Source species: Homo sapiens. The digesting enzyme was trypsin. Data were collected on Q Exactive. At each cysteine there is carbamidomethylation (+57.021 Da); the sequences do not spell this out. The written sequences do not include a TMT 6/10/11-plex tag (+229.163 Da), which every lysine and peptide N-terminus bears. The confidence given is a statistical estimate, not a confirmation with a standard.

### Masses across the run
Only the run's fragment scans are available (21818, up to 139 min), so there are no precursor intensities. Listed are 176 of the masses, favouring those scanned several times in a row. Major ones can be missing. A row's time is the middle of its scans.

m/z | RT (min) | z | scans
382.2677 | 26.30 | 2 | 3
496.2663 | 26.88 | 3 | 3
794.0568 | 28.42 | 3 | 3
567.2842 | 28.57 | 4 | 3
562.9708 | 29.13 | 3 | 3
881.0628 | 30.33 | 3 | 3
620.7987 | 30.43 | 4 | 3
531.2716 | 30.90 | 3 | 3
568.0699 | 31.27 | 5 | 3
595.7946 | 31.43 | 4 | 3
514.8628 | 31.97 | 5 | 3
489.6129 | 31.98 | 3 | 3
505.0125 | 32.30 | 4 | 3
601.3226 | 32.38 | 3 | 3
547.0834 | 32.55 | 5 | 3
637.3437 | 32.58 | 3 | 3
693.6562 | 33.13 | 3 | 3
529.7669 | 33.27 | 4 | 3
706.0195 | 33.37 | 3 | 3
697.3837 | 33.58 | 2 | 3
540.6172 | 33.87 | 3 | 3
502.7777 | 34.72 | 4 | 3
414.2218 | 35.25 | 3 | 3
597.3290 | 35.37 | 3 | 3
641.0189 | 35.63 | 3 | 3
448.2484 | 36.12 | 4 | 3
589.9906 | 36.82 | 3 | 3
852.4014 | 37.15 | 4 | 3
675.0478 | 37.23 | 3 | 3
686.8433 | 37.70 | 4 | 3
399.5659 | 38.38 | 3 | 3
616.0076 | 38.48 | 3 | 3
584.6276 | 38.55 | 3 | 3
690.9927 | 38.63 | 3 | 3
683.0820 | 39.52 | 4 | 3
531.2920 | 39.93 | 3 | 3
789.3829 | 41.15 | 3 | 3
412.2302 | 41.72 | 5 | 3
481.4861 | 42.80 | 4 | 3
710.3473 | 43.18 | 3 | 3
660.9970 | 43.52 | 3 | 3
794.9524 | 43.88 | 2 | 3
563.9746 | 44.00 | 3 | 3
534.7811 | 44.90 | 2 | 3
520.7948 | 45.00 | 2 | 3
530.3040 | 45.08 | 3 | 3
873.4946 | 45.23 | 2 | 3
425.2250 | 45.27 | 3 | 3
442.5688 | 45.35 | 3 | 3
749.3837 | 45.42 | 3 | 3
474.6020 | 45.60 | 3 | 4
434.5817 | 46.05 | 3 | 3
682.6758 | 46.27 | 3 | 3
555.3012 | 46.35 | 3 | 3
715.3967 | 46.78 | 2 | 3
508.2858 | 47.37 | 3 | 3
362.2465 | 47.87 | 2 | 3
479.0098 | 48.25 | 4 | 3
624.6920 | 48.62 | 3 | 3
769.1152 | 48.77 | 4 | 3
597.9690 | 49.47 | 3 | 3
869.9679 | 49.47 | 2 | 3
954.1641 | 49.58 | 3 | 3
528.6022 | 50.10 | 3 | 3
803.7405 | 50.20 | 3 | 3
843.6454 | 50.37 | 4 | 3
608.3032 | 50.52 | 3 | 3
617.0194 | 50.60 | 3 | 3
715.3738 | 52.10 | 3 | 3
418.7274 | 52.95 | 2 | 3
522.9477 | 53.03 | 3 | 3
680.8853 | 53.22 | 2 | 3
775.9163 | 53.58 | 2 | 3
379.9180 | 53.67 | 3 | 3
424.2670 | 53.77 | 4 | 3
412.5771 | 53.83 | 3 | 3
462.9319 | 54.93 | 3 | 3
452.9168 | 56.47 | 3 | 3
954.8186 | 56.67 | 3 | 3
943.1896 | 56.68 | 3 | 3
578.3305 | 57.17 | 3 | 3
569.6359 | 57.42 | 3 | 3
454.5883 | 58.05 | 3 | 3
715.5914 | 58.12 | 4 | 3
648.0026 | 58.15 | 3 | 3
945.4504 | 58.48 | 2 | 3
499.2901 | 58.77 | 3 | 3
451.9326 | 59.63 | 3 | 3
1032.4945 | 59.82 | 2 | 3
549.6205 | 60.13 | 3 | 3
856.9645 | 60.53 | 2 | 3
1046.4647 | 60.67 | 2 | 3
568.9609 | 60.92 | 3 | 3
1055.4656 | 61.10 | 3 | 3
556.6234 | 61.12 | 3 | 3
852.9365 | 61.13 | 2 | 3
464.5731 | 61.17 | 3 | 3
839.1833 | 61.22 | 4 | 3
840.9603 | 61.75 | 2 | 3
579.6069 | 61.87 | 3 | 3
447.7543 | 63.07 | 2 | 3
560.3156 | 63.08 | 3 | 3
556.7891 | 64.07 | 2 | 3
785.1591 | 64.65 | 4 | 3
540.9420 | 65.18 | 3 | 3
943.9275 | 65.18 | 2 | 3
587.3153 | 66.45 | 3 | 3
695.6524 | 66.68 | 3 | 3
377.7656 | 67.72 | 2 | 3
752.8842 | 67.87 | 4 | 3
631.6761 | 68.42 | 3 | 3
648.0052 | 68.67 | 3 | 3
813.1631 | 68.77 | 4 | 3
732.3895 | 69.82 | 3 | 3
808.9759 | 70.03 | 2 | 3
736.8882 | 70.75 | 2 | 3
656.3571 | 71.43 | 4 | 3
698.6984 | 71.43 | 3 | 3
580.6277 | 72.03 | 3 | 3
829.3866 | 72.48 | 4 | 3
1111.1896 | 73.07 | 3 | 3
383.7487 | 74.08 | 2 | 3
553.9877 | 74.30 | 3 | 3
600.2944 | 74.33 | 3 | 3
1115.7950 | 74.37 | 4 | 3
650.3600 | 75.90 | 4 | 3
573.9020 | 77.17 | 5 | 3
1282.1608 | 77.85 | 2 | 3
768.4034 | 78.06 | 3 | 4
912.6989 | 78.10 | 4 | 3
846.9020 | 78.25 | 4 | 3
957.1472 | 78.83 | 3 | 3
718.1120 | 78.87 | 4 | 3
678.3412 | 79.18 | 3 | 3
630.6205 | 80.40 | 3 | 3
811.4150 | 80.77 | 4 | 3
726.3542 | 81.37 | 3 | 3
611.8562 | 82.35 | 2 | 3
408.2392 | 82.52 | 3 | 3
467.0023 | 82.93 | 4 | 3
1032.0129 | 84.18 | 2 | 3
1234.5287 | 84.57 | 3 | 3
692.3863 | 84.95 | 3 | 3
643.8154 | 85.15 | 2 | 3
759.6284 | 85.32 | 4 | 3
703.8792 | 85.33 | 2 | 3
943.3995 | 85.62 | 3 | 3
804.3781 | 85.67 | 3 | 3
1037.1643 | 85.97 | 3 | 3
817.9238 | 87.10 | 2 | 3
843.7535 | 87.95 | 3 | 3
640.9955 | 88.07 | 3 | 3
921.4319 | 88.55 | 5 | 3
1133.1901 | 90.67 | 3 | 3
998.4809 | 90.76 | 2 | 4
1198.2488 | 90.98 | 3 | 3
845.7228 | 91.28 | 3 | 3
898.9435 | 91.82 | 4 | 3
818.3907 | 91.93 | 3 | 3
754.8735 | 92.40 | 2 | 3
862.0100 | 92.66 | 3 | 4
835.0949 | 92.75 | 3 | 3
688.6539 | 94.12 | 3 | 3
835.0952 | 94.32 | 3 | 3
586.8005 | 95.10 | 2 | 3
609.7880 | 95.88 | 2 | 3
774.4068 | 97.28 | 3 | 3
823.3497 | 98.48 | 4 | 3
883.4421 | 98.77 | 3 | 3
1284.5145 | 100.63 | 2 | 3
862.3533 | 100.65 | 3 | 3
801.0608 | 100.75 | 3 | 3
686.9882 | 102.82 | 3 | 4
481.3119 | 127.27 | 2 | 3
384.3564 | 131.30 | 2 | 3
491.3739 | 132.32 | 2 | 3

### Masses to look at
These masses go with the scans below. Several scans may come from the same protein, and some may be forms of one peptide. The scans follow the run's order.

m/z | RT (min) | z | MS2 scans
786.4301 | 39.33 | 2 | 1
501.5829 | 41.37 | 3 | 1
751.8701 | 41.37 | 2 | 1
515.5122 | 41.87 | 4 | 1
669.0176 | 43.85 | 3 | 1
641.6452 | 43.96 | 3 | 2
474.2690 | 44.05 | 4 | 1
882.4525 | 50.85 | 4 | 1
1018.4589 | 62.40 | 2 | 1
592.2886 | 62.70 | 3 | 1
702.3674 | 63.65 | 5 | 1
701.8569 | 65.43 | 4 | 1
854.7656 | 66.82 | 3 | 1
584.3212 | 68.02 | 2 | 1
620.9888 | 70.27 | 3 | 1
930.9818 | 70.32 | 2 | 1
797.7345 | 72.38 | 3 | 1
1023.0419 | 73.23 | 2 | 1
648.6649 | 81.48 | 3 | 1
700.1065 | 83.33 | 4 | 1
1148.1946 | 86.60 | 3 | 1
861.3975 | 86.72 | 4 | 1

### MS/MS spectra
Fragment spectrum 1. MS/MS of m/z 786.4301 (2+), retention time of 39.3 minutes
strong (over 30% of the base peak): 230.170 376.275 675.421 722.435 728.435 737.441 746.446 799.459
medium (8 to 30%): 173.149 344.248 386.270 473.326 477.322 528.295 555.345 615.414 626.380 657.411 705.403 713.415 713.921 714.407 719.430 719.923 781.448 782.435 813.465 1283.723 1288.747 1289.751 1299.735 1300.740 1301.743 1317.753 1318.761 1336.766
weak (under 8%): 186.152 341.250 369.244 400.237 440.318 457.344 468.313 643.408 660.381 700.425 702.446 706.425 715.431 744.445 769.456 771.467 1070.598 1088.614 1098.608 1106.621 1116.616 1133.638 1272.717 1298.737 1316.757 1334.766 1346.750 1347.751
Ions assigned:
376.275 y1 +K
477.322 y2 +T
675.421 y4 +PT
386.270 b1 +R
643.408 b4 +VSA
657.411 y4-18
744.445 y5-98
1088.614 y9-98
468.313 b2-17
555.345 b3-17
626.380 b4-17
713.415 b5-17
799.459 b6-98
400.237 b6-98^2
1098.608 b9-98
457.344 a2
615.414 a4
737.441 prec-98^2
230.170 intact tag
Candidate: RVSASS[Phospho]PTTK (prob. 98%)
From: PHD finger protein 20 (PHF20, Q9BVI0)

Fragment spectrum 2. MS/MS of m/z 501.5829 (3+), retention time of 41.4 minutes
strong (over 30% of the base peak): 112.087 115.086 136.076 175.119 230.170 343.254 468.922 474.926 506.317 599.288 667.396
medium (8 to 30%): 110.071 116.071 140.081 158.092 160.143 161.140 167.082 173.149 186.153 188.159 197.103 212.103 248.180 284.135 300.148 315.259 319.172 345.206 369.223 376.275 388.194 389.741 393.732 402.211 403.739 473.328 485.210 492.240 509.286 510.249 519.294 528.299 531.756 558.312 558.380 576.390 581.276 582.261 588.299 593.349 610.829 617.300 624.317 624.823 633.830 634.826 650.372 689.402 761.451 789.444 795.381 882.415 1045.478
Ions assigned:
175.119 y1 +R
319.172 y3 +GS
343.254 b1 +L
506.317 b2 +Y
593.349 b3 +S
650.372 b4 +G
403.739 b5^2 +R
509.286 b7^2 +PN
158.092 y1-17
388.194 y4-98
599.288 y6-98
300.148 y6-98^2
531.756 y10-98^2
789.444 b5-17
315.259 a1
468.922 prec-98^3
112.087 imm. R-17
136.076 imm. Y
230.170 intact tag
Candidate: LYSGRPNS[Phospho]GSR (prob. 90%); alternatively LYSGRPNSGS[Phospho]R (prob. 10%)
The peaks do not settle the modification site.
From: Smoothelin (SMTN, P53814)

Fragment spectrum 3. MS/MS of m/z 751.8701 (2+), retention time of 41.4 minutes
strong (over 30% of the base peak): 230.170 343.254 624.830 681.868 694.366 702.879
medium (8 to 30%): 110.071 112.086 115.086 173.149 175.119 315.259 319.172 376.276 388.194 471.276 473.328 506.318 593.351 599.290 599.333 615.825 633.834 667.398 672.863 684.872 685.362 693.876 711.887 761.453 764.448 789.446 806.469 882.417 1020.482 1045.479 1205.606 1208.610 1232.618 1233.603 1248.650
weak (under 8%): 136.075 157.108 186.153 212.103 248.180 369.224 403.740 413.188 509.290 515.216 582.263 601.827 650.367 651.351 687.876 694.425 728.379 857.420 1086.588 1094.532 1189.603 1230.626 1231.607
The same neutral mass as scan 2, in a different charge state and at about the same time. Recurring here: scan 2's b1, b2, b3, b4, b5^2, b7^2, y1 and y3.
Ions assigned:
175.119 y1 +R
319.172 y3 +GS
343.254 b1 +L
506.318 b2 +Y
593.351 b3 +S
650.367 b4 +G
806.469 b5 +R
403.740 b5^2
509.290 b7^2 +PN
157.108 y1-18
388.194 y4-98
599.290 y6-98
789.446 b5-17
1086.588 b8-98
615.825 b10-98^2
315.259 a1
702.879 prec-98^2
112.086 imm. R-17
136.075 imm. Y
230.170 intact tag
Candidate: LYSGRPNS[Phospho]GSR (prob. 90%); alternatively LYSGRPNSGS[Phospho]R (prob. 5%)
The peaks do not settle the modification site.
From: Smoothelin (SMTN, P53814)

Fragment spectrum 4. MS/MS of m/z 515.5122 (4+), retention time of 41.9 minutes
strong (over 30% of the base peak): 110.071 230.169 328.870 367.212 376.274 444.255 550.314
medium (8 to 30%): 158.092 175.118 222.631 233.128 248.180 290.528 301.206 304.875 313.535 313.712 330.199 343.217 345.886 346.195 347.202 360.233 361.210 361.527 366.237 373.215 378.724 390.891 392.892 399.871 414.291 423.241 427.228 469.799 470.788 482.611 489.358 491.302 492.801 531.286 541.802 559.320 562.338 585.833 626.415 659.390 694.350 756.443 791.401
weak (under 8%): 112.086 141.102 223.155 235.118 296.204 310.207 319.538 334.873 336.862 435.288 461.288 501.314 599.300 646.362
Ions assigned:
175.118 y1 +R
347.202 y3 +TA
444.255 y4 +P
222.631 y4^2
531.286 y5 +S
694.350 y6 +Y
791.401 y7 +P
361.527 b5^3
599.300 b6^2 +D
399.871 b6^3
158.092 y1-17
427.228 y4-17
435.288 b4-98^2
492.801 b5-98^2
550.314 b6-98^2
585.833 b7-98^2
112.086 imm. R-17
230.169 intact tag
Candidate: RKGS[Phospho]DDAPYSPTAR (prob. 90%)
From: Lysine-specific demethylase PHF2 (PHF2, O75151)

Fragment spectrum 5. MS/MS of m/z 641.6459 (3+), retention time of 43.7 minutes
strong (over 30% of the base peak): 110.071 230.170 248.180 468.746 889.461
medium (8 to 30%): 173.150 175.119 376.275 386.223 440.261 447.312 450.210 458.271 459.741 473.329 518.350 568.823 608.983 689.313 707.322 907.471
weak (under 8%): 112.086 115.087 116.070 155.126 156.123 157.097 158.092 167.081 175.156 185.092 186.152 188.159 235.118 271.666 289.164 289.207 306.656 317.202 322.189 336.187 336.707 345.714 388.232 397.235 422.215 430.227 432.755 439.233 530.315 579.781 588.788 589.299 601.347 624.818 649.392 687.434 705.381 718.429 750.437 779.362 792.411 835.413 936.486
Ions assigned:
376.275 y1 +K
447.312 y2 +A
518.350 y3 +A
649.392 y4 +M
750.437 y5 +T
317.202 b1 +S
271.666 b3-98^2
336.187 b4-98^2
588.788 b9-98^2
289.207 a1
608.983 prec-98^3
112.086 imm. R-17
230.170 intact tag
Candidate: SRS[Phospho]ESETSTMAAK (prob. 90%)
From: Protein ARK2N (ARK2N, Q96B23)

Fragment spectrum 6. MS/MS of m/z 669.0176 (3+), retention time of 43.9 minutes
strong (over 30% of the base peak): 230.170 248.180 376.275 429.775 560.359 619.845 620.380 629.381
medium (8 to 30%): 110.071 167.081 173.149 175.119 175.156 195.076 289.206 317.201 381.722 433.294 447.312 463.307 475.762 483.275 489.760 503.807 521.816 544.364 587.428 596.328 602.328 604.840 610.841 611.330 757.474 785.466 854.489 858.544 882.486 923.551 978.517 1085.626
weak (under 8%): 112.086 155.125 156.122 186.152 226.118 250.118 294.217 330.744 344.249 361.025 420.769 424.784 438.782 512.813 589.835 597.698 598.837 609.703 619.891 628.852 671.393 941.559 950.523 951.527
Ions assigned:
376.275 y1 +K
463.307 y2 +S
560.359 y3 +P
785.466 y5 +PQ
587.428 b1 +K
294.217 b1^2
671.393 y4-17
854.489 y6-98
858.544 b4-98
429.775 b4-98^2
230.170 intact tag
Candidate: KTST[Phospho]PS[Phospho]PQPSK (prob. 80%); alternatively KTS[Phospho]TPS[Phospho]PQPSK (prob. 15%)
The peaks do not settle the modification site.
From: Structural maintenance of chromosomes protein 5 (SMC5, Q8IY18)

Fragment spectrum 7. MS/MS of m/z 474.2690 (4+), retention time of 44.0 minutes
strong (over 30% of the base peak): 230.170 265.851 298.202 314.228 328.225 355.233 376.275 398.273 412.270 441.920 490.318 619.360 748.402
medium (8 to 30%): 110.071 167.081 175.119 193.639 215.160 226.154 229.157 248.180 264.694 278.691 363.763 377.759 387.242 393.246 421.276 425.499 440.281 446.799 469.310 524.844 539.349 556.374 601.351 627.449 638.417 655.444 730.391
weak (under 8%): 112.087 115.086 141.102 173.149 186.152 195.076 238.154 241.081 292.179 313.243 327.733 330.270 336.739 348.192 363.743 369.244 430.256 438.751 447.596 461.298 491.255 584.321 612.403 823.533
Ions assigned: -
Candidate: no peptide assigned

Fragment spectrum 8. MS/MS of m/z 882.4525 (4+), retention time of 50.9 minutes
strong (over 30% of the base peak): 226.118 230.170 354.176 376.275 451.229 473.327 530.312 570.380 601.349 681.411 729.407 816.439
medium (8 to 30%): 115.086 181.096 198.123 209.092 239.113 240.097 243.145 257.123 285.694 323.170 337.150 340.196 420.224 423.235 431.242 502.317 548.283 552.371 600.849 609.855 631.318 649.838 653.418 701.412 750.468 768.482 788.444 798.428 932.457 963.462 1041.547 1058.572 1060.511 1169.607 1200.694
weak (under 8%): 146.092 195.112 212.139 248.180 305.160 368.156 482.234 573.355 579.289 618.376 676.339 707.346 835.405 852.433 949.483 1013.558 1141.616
Ions assigned:
376.275 y1 +K
473.327 y2 +P
570.380 y3 +P
285.694 y3^2
649.838 y9^2
431.242 b3 +GSG
530.312 b4 +V
601.349 b5 +A
729.407 b6 +Q
816.439 b7 +S
1041.547 b9 +PQ
1169.607 b10 +Q
552.371 y3-18
653.418 y4-98
750.468 y5-98
1200.694 y9-98
600.849 y9-98^2
798.428 b7-18
502.317 a4
573.355 a5
701.412 a6
788.444 a7
1013.558 a9
1141.616 a10
195.112 internal PP
198.123 internal PQ-28
226.118 internal PQ
257.123 internal QQ
323.170 internal QPP
354.176 internal PQQ
420.224 internal QPPP
451.229 internal PQQP
482.234 internal PQQQ
548.283 internal PQQPP
579.289 internal PPQQQ
676.339 internal PPPQQQ
707.346 internal PPQQQQ
230.170 intact tag
Candidate: GSGVAQSPQQPPPQQQQQQPPQQPT[Phospho]PPK (prob. 90%)
From: Phosphofurin acidic cluster sorting protein 1 (PACS1, Q6VY07)

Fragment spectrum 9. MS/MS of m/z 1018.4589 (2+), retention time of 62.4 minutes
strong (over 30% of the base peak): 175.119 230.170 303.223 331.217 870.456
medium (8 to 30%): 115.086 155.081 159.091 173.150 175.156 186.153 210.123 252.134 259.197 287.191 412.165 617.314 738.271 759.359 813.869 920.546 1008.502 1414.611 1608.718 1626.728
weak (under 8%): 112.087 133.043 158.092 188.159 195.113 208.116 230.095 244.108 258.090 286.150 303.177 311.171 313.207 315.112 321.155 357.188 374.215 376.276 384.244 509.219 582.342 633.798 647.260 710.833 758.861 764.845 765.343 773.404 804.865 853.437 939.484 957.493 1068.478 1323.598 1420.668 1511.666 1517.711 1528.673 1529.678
Ions assigned:
175.119 y1 +R
303.177 y2 +Q
374.215 y3 +A
617.314 y5 +GW
773.404 y7 +GV
870.456 y8 +P
331.217 b1 +T
582.342 b4 +PPG
158.092 y1-17
286.150 y2-17
357.188 y3-17
853.437 y8-17
939.484 y9-98
1068.478 b8-98
303.223 a1
252.134 internal PPG
311.171 internal PGVG
315.112 internal GPC
412.165 internal PGPC
509.219 internal PPGPC
112.087 imm. R-17
133.043 imm. C(cam)
159.091 imm. W
230.170 intact tag
Candidate: TPPGPCCS[Phospho]PGVGWAQR (prob. 75%); alternatively T[Phospho]PPGPCCSPGVGWAQR (prob. 20%)
The peaks do not settle the modification site.
From: Cytoplasmic tRNA 2-thiolation protein 2 (CTU2, Q2VPK5)

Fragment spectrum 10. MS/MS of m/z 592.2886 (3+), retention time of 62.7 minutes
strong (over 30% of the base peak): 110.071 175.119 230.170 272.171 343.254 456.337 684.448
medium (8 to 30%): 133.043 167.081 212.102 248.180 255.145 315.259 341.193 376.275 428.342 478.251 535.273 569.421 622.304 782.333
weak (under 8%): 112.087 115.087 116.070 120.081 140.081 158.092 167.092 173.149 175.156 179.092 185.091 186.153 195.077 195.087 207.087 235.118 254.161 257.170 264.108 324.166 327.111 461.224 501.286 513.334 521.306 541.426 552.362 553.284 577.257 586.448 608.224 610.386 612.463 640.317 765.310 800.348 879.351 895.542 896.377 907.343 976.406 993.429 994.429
Ions assigned:
175.119 y1 +R
272.171 y2 +P
343.254 b1 +L
456.337 b2 +L
569.421 b3 +I
684.448 b4 +D
895.542 b6 +PN
158.092 y1-17
254.161 y2-18
255.145 y2-17
341.193 y3-98
478.251 y4-98
535.273 y5-98
622.304 y6-98
782.333 y7-98
896.377 y8-98
993.429 y9-98
315.259 a1
428.342 a2
541.426 a3
167.092 internal GH-28
195.087 internal GH
212.102 internal PN
110.071 imm. H
112.087 imm. R-17
133.043 imm. C(cam)
230.170 intact tag
994.429 y9-98 13C
Candidate: LLIDPNCSGHS[Phospho]PR (prob. 99%)
From: Microprocessor complex subunit DGCR8 (DGCR8, Q8WYQ5)

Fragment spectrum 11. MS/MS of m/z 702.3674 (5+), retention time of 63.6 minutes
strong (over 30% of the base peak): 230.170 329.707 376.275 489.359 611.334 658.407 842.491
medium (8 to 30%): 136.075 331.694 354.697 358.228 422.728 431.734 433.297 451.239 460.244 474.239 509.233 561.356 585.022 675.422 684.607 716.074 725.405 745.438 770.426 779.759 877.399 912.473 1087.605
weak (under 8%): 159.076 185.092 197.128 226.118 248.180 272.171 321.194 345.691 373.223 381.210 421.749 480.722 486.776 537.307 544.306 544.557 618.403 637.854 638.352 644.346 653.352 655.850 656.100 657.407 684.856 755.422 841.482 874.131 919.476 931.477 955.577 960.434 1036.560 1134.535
Ions assigned:
376.275 y1 +K
489.359 y2 +L
618.403 y3 +E
675.422 y4 +G
474.239 b2 +ED
585.022 b9^3
1087.605 b12^2 +EYE
725.405 b12^3
779.759 b13^3 +Y
657.407 y4-18
136.075 imm. Y
230.170 intact tag
Candidate: EDKPKPVRDEYEYVS[Phospho]DDGELK (prob. 55%); alternatively EDKPKPVRDEYEY[Phospho]VSDDGELK (prob. 30%); alternatively EDKPKPVRDEY[Phospho]EYVSDDGELK (prob. 5%)
The peaks do not settle the modification site.
From: Lysine-specific demethylase PHF2 (PHF2, O75151)

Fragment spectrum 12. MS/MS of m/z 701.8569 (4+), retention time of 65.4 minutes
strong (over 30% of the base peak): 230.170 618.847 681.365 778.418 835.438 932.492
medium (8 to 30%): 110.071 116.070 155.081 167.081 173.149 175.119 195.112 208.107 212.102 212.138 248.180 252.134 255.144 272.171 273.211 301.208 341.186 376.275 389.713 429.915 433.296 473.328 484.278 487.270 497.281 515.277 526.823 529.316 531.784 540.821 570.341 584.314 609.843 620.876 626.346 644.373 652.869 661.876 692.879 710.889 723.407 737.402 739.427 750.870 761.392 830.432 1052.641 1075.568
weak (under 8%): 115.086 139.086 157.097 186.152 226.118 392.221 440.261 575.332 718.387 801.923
Ions assigned:
175.119 y1 +R
272.171 y2 +P
440.261 y4 +PA
497.281 y5 +G
584.314 y6 +S
681.365 y7 +P
341.186 y7^2
778.418 y8 +P
389.713 y8^2
835.438 y9 +G
932.492 y10 +P
515.277 y11^2 +P
301.208 b1 +A
487.270 b3 +AD
484.278 b7^2
540.821 b8^2 +L
255.144 y2-17
761.392 y8-17
626.346 b4-17
739.427 b5-17
575.332 b9-98^2
618.847 b10-98^2
710.889 b12-98^2
750.870 b12-18^2
273.211 a1
155.081 internal GP
195.112 internal PP
212.102 internal PN
226.118 internal GPA
252.134 internal GPP
230.170 intact tag
Candidate: AADRLPNLS[Phospho]SPSAEGPPGPPSGPAPR (prob. 60%); alternatively AADRLPNLSS[Phospho]PSAEGPPGPPSGPAPR (prob. 40%)
The peaks do not settle the modification site.
From: Target of Myb1 membrane trafficking protein (TOM1, O60784)

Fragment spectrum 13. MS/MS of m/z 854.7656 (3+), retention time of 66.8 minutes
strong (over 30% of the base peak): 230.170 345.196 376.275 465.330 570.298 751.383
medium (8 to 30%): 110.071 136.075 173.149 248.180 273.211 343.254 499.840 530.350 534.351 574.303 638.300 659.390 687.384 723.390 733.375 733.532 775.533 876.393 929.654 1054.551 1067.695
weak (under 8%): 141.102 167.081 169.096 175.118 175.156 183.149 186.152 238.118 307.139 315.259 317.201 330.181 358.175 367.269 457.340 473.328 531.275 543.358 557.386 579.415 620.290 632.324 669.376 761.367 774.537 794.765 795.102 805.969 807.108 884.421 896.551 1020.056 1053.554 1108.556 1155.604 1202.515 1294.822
Ions assigned: -
Candidate: unassigned

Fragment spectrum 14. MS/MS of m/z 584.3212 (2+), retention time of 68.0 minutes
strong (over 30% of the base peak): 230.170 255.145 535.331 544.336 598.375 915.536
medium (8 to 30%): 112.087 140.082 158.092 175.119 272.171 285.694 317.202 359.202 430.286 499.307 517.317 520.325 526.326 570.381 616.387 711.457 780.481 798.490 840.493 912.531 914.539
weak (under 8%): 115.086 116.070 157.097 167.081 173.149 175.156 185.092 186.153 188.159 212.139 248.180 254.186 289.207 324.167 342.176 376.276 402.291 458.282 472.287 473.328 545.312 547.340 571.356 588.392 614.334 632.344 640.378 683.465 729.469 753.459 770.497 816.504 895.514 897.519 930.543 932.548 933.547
Ions assigned:
175.119 y1 +R
272.171 y2 +P
359.202 y3 +S
472.287 y4 +L
571.356 y5 +V
317.202 b1 +S
430.286 b2 +L
158.092 y1-17
255.145 y2-17
342.176 y3-17
640.378 y6-98
753.459 y7-98
499.307 b3-98
598.375 b4-98
711.457 b5-98
798.490 b6-98
289.207 a1
402.291 a2
535.331 prec-98^2
157.097 internal SP-28
167.081 internal SP-18
185.092 internal SP
112.087 imm. R-17
230.170 intact tag
Candidate: SLS[Phospho]VLSPR (prob. 99%)
From: Smoothelin (SMTN, P53814)

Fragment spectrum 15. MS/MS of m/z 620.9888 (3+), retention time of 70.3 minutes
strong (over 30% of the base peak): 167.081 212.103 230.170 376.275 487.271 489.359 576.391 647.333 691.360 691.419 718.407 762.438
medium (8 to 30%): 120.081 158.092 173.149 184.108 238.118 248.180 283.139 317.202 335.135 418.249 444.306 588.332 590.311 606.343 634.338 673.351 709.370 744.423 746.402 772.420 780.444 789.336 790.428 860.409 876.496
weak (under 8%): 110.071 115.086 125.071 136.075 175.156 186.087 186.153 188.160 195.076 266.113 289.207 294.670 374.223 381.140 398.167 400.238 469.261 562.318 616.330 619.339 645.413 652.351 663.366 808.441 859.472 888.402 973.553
Ions assigned:
376.275 y1 +K
489.359 y2 +I
576.391 y3 +S
317.202 b1 +S
418.249 b2 +T
789.336 b5 +S[Phospho]FG
888.402 b6 +V
400.238 b2-18
487.271 b3-98
634.338 b4-98
691.360 b5-98
790.428 b6-98
289.207 a1
860.409 a6
283.139 internal PNA
120.081 imm. F
230.170 intact tag
Candidate: STS[Phospho]FGVPNANSIK as its M+1 isotope (prob. 85%)
From: Smoothelin (SMTN, P53814)

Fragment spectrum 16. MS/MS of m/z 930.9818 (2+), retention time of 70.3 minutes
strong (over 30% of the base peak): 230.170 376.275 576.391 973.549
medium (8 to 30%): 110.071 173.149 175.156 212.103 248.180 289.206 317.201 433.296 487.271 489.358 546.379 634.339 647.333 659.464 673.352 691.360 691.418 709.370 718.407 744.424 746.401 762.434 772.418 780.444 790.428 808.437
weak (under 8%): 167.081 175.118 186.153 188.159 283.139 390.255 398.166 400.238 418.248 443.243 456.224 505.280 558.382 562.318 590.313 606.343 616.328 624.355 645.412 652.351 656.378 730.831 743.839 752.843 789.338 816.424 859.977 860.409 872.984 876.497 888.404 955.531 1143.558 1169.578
Ions assigned:
376.275 y1 +K
489.358 y2 +I
317.201 b1 +S
418.248 b2 +T
505.280 b3 +S
652.351 b4 +F
709.370 b5 +G
808.437 b6 +V
558.382 y3-98
955.531 y7-98
400.238 b2-18
487.271 b3-18
634.339 b4-18
691.360 b5-18
790.428 b6-18
289.206 a1
390.255 a2
624.355 a4
780.444 a6
283.139 internal PNA
398.166 internal PNAN[Deamidated]
230.170 intact tag
Candidate: STSFGVPNAN[Deamidated]S[Phospho]IK (prob. 30%); alternatively STS[Phospho]FGVPNANSIK as its M+1 isotope (prob. 25%); alternatively STSFGVPN[Deamidated]ANS[Phospho]IK (prob. 20%); alternatively STSFGVPNANS[Phospho]IK as its M+1 isotope (prob. 10%)
From: Smoothelin (SMTN, P53814)

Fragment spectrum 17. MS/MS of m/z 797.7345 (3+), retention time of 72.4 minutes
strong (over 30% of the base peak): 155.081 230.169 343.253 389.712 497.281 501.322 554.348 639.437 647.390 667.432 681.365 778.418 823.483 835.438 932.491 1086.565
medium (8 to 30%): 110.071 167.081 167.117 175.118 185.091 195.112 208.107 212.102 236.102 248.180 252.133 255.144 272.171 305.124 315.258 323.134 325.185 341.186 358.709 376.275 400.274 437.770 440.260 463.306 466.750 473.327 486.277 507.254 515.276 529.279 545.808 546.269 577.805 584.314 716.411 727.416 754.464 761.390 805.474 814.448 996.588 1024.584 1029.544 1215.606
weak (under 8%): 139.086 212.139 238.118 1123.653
Ions assigned:
175.118 y1 +R
272.171 y2 +P
440.260 y4 +PA
497.281 y5 +G
584.314 y6 +S
681.365 y7 +P
341.186 y7^2
778.418 y8 +P
389.712 y8^2
835.438 y9 +G
932.491 y10 +P
466.750 y10^2
1029.544 y11 +P
515.276 y11^2
1086.565 y12 +G
1215.606 y13 +E
343.253 b1 +L
554.348 b3 +PN
667.432 b4 +L
754.464 b5 +S
255.144 y2-17
761.390 y8-17
823.483 b6-98
315.258 a1
639.437 a4
155.081 internal GP
167.081 internal PS-18
167.117 internal PP-28
185.091 internal PS
195.112 internal PP
212.102 internal PN
252.133 internal GPP
325.185 internal PNL
507.254 internal PPSGPA
230.169 intact tag
Candidate: LPNLSS[Phospho]PSAEGPPGPPSGPAPR (prob. 90%); alternatively LPNLS[Phospho]SPSAEGPPGPPSGPAPR (prob. 5%)
The peaks do not settle the modification site.
From: Target of Myb1 membrane trafficking protein (TOM1, O60784)

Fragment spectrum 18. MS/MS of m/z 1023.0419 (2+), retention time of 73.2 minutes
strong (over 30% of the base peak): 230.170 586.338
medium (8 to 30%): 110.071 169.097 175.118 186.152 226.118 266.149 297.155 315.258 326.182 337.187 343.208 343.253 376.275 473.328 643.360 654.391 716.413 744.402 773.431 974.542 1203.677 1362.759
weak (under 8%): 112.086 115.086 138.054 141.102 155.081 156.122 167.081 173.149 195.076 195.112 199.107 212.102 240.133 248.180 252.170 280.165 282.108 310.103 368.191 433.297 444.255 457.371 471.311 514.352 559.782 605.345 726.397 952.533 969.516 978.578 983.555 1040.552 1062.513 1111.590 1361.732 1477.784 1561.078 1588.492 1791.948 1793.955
Ions assigned:
175.118 y1 +R
343.208 y3 +PA
444.255 y4 +T
654.391 y6 +PL
343.253 b1 +L
471.311 b2 +Q
586.338 b3 +D
643.360 b4 +G
744.402 b5 +T
969.516 b7 +PQ
1040.552 b8 +A
1111.590 b9 +A
326.182 y3-17
978.578 y10-98
1203.677 y12-98
726.397 b5-18
315.258 a1
716.413 a5
297.155 internal PQA
368.191 internal PQAA
112.086 imm. R-17
230.170 intact tag
Candidate: LQDGTPQAALS[Phospho]PLTPAR (prob. 90%)
From: Smoothelin (SMTN, P53814)

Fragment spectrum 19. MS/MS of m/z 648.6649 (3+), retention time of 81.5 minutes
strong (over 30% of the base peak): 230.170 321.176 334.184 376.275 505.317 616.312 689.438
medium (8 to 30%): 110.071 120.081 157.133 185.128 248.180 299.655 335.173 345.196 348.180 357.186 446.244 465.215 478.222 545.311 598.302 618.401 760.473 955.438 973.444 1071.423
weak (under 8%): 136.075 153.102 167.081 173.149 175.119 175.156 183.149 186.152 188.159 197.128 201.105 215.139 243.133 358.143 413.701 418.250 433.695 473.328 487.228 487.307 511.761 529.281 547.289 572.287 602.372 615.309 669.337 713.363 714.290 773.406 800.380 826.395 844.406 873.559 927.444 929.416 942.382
Ions assigned:
376.275 y1 +K
505.317 y2 +E
618.401 y3 +L
689.438 y4 +A
760.473 y5 +A
873.559 y6 +L
345.196 b1 +D
446.244 b2 +T
547.289 b3 +T
714.290 b4 +S[Phospho]
942.382 b6 +PM
1071.423 b7 +E
487.307 y2-18
529.281 b3-18
616.312 b4-98
713.363 b5-98
844.406 b6-98
973.444 b7-98
418.250 a2
157.133 internal LA-28
185.128 internal LA
215.139 internal EL-28
243.133 internal EL
358.143 internal PME
230.170 intact tag
Candidate: DTTS[Phospho]PMELAALEK (prob. 98%)
From: Phosphofurin acidic cluster sorting protein 1 (PACS1, Q6VY07)

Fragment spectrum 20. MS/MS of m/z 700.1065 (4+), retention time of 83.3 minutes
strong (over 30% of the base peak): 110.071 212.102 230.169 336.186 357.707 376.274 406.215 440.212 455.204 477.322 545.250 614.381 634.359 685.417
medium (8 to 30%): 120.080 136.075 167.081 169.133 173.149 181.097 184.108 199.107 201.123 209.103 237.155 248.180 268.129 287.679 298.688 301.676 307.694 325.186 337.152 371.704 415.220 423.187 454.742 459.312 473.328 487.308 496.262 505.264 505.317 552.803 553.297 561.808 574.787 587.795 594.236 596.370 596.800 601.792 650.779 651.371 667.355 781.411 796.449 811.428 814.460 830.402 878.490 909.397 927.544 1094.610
Ions assigned:
376.274 y1 +K
477.322 y2 +T
614.381 y3 +H
307.694 y3^2
685.417 y4 +A
814.460 y5 +E
927.544 y6 +L
237.155 b2^2 +SR
301.676 b3^2 +E
459.312 y2-18
596.370 y3-18
298.688 y3-18^2
796.449 y5-18
336.186 b4-98^2
371.704 b5-98^2
909.397 b6-98
455.204 b6-98^2
594.236 b8-18^2
650.779 b9-18^2
830.402 b13-98^2
181.097 internal PT-18
184.108 internal PN-28
199.107 internal PT
209.103 internal AH
212.102 internal PN
325.186 internal IPN
440.212 internal PNLD
553.297 internal PNLDL
110.071 imm. H
230.169 intact tag
Candidate: SRES[Phospho]AS[Phospho]PTIPNLDLLEAHTK (prob. 95%)
From: Lysine-specific demethylase PHF2 (PHF2, O75151)

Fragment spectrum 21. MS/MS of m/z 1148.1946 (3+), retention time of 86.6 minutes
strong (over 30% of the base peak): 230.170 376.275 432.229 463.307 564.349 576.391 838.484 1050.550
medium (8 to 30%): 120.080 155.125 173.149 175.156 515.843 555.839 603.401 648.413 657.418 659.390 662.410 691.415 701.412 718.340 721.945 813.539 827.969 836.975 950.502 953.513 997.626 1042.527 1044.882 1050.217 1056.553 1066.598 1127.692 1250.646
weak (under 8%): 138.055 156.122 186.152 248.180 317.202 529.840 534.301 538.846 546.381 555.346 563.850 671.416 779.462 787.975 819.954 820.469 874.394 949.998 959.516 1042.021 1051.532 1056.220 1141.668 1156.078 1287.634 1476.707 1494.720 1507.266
Ions assigned:
376.275 y1 +K
463.307 y2 +S
576.391 y3 +I
691.415 y4 +D
838.484 y5 +F
953.513 y6 +D
1066.598 y7 +L
317.202 b1 +S
432.229 b2 +D
701.412 b4 +LR
529.840 b5^2 +K
820.469 y5-18
1250.646 y9-98
1494.720 y11-98
1127.692 b6-98
564.349 b6-98^2
662.410 b8-98^2
120.080 imm. F
230.170 intact tag
Candidate: SDLRKS[Phospho]PVFS[Phospho]DEDS[Phospho]DLDFDISK (prob. 85%)
From: U3 small nucleolar ribonucleoprotein protein MPP10 (MPHOSPH10, O00566)

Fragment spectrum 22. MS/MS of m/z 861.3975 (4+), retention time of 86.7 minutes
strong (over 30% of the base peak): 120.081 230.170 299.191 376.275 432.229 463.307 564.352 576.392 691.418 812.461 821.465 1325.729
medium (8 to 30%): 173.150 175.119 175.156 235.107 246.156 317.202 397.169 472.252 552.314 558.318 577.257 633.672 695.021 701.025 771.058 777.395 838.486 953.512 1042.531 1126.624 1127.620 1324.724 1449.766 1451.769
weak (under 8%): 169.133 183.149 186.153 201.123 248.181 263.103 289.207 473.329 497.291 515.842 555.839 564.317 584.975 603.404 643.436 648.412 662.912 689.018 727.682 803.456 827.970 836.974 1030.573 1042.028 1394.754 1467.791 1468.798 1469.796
Same neutral mass as scan 21, in a different charge state and at about the same time. Shared peaks include that scan's b1, b2, y1, y2, y3, y4, y5 and y6.
Ions assigned:
376.275 y1 +K
463.307 y2 +S
576.392 y3 +I
691.418 y4 +D
838.486 y5 +F
953.512 y6 +D
317.202 b1 +S
432.229 b2 +D
821.465 y5-17
564.352 b6-98^2
289.207 a1
201.123 internal IS
235.107 internal DF-28
263.103 internal DF
120.081 imm. F
230.170 intact tag
Candidate: SDLRKS[Phospho]PVFS[Phospho]DEDS[Phospho]DLDFDISK (prob. 80%)
From: U3 small nucleolar ribonucleoprotein protein MPP10 (MPHOSPH10, O00566), if the peptide is right

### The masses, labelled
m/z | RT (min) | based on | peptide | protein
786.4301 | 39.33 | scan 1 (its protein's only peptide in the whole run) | RVSASS[Phospho]PTTK | PHF20 (rests on one peptide)
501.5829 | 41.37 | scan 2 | LYSGRPNS[Phospho]GSR (site uncertain) | SMTN
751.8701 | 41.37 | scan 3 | LYSGRPNS[Phospho]GSR (site uncertain) | SMTN
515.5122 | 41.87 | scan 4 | RKGS[Phospho]DDAPYSPTAR | PHF2
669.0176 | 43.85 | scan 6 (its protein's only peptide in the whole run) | KTST[Phospho]PS[Phospho]PQPSK (site uncertain) | SMC5 (rests on one peptide)
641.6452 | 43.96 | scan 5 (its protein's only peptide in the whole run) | SRS[Phospho]ESETSTMAAK | ARK2N (rests on one peptide)
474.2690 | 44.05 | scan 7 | unassigned | -
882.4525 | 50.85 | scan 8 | GSGVAQSPQQPPPQQQQQQPPQQPT[Phospho]PPK | PACS1
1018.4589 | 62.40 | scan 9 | TPPGPCCS[Phospho]PGVGWAQR (site uncertain) | CTU2
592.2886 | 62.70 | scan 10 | LLIDPNCSGHS[Phospho]PR | DGCR8
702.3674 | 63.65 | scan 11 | EDKPKPVRDEYEYVS[Phospho]DDGELK (site uncertain) | PHF2
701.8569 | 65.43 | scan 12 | AADRLPNLS[Phospho]SPSAEGPPGPPSGPAPR (site uncertain) | TOM1
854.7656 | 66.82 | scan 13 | unassigned | -
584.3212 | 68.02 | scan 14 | SLS[Phospho]VLSPR | SMTN
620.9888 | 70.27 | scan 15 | STS[Phospho]FGVPNANSIK as its M+1 isotope | SMTN
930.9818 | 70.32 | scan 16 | STSFGVPNAN[Deamidated]S[Phospho]IK (modification uncertain) | SMTN
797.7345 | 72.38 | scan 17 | LPNLSS[Phospho]PSAEGPPGPPSGPAPR (site uncertain) | TOM1
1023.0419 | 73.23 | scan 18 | LQDGTPQAALS[Phospho]PLTPAR | SMTN
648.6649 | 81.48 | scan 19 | DTTS[Phospho]PMELAALEK | PACS1
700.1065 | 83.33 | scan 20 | SRES[Phospho]AS[Phospho]PTIPNLDLLEAHTK | PHF2
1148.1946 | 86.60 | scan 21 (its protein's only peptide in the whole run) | SDLRKS[Phospho]PVFS[Phospho]DEDS[Phospho]DLDFDISK | MPHOSPH10 (rests on one peptide)
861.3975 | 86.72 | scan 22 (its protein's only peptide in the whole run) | SDLRKS[Phospho]PVFS[Phospho]DEDS[Phospho]DLDFDISK (uncertain) | MPHOSPH10, if the peptide is right (rests on one peptide)

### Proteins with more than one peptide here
- Scans 2, 3, 14, 15, 16 and 18: 4 peptides of Smoothelin (SMTN, P53814). These scans cover residues 132-142, 299-306, 347-363 and 790-802 of its 917 residues.
- Scans 4, 11 and 20: 3 peptides of Lysine-specific demethylase PHF2 (PHF2, O75151). These scans cover residues 534-553, 667-687 and 896-909 of its 1096 residues.
- Scans 8 and 19: 2 peptides of Phosphofurin acidic cluster sorting protein 1 (PACS1, Q6VY07). These scans cover residues 22-49 and 427-439 of its 963 residues.
- Scans 12 and 17: 2 peptides of Target of Myb1 membrane trafficking protein (TOM1, O60784). These scans cover residues 453-478 of its 492 residues.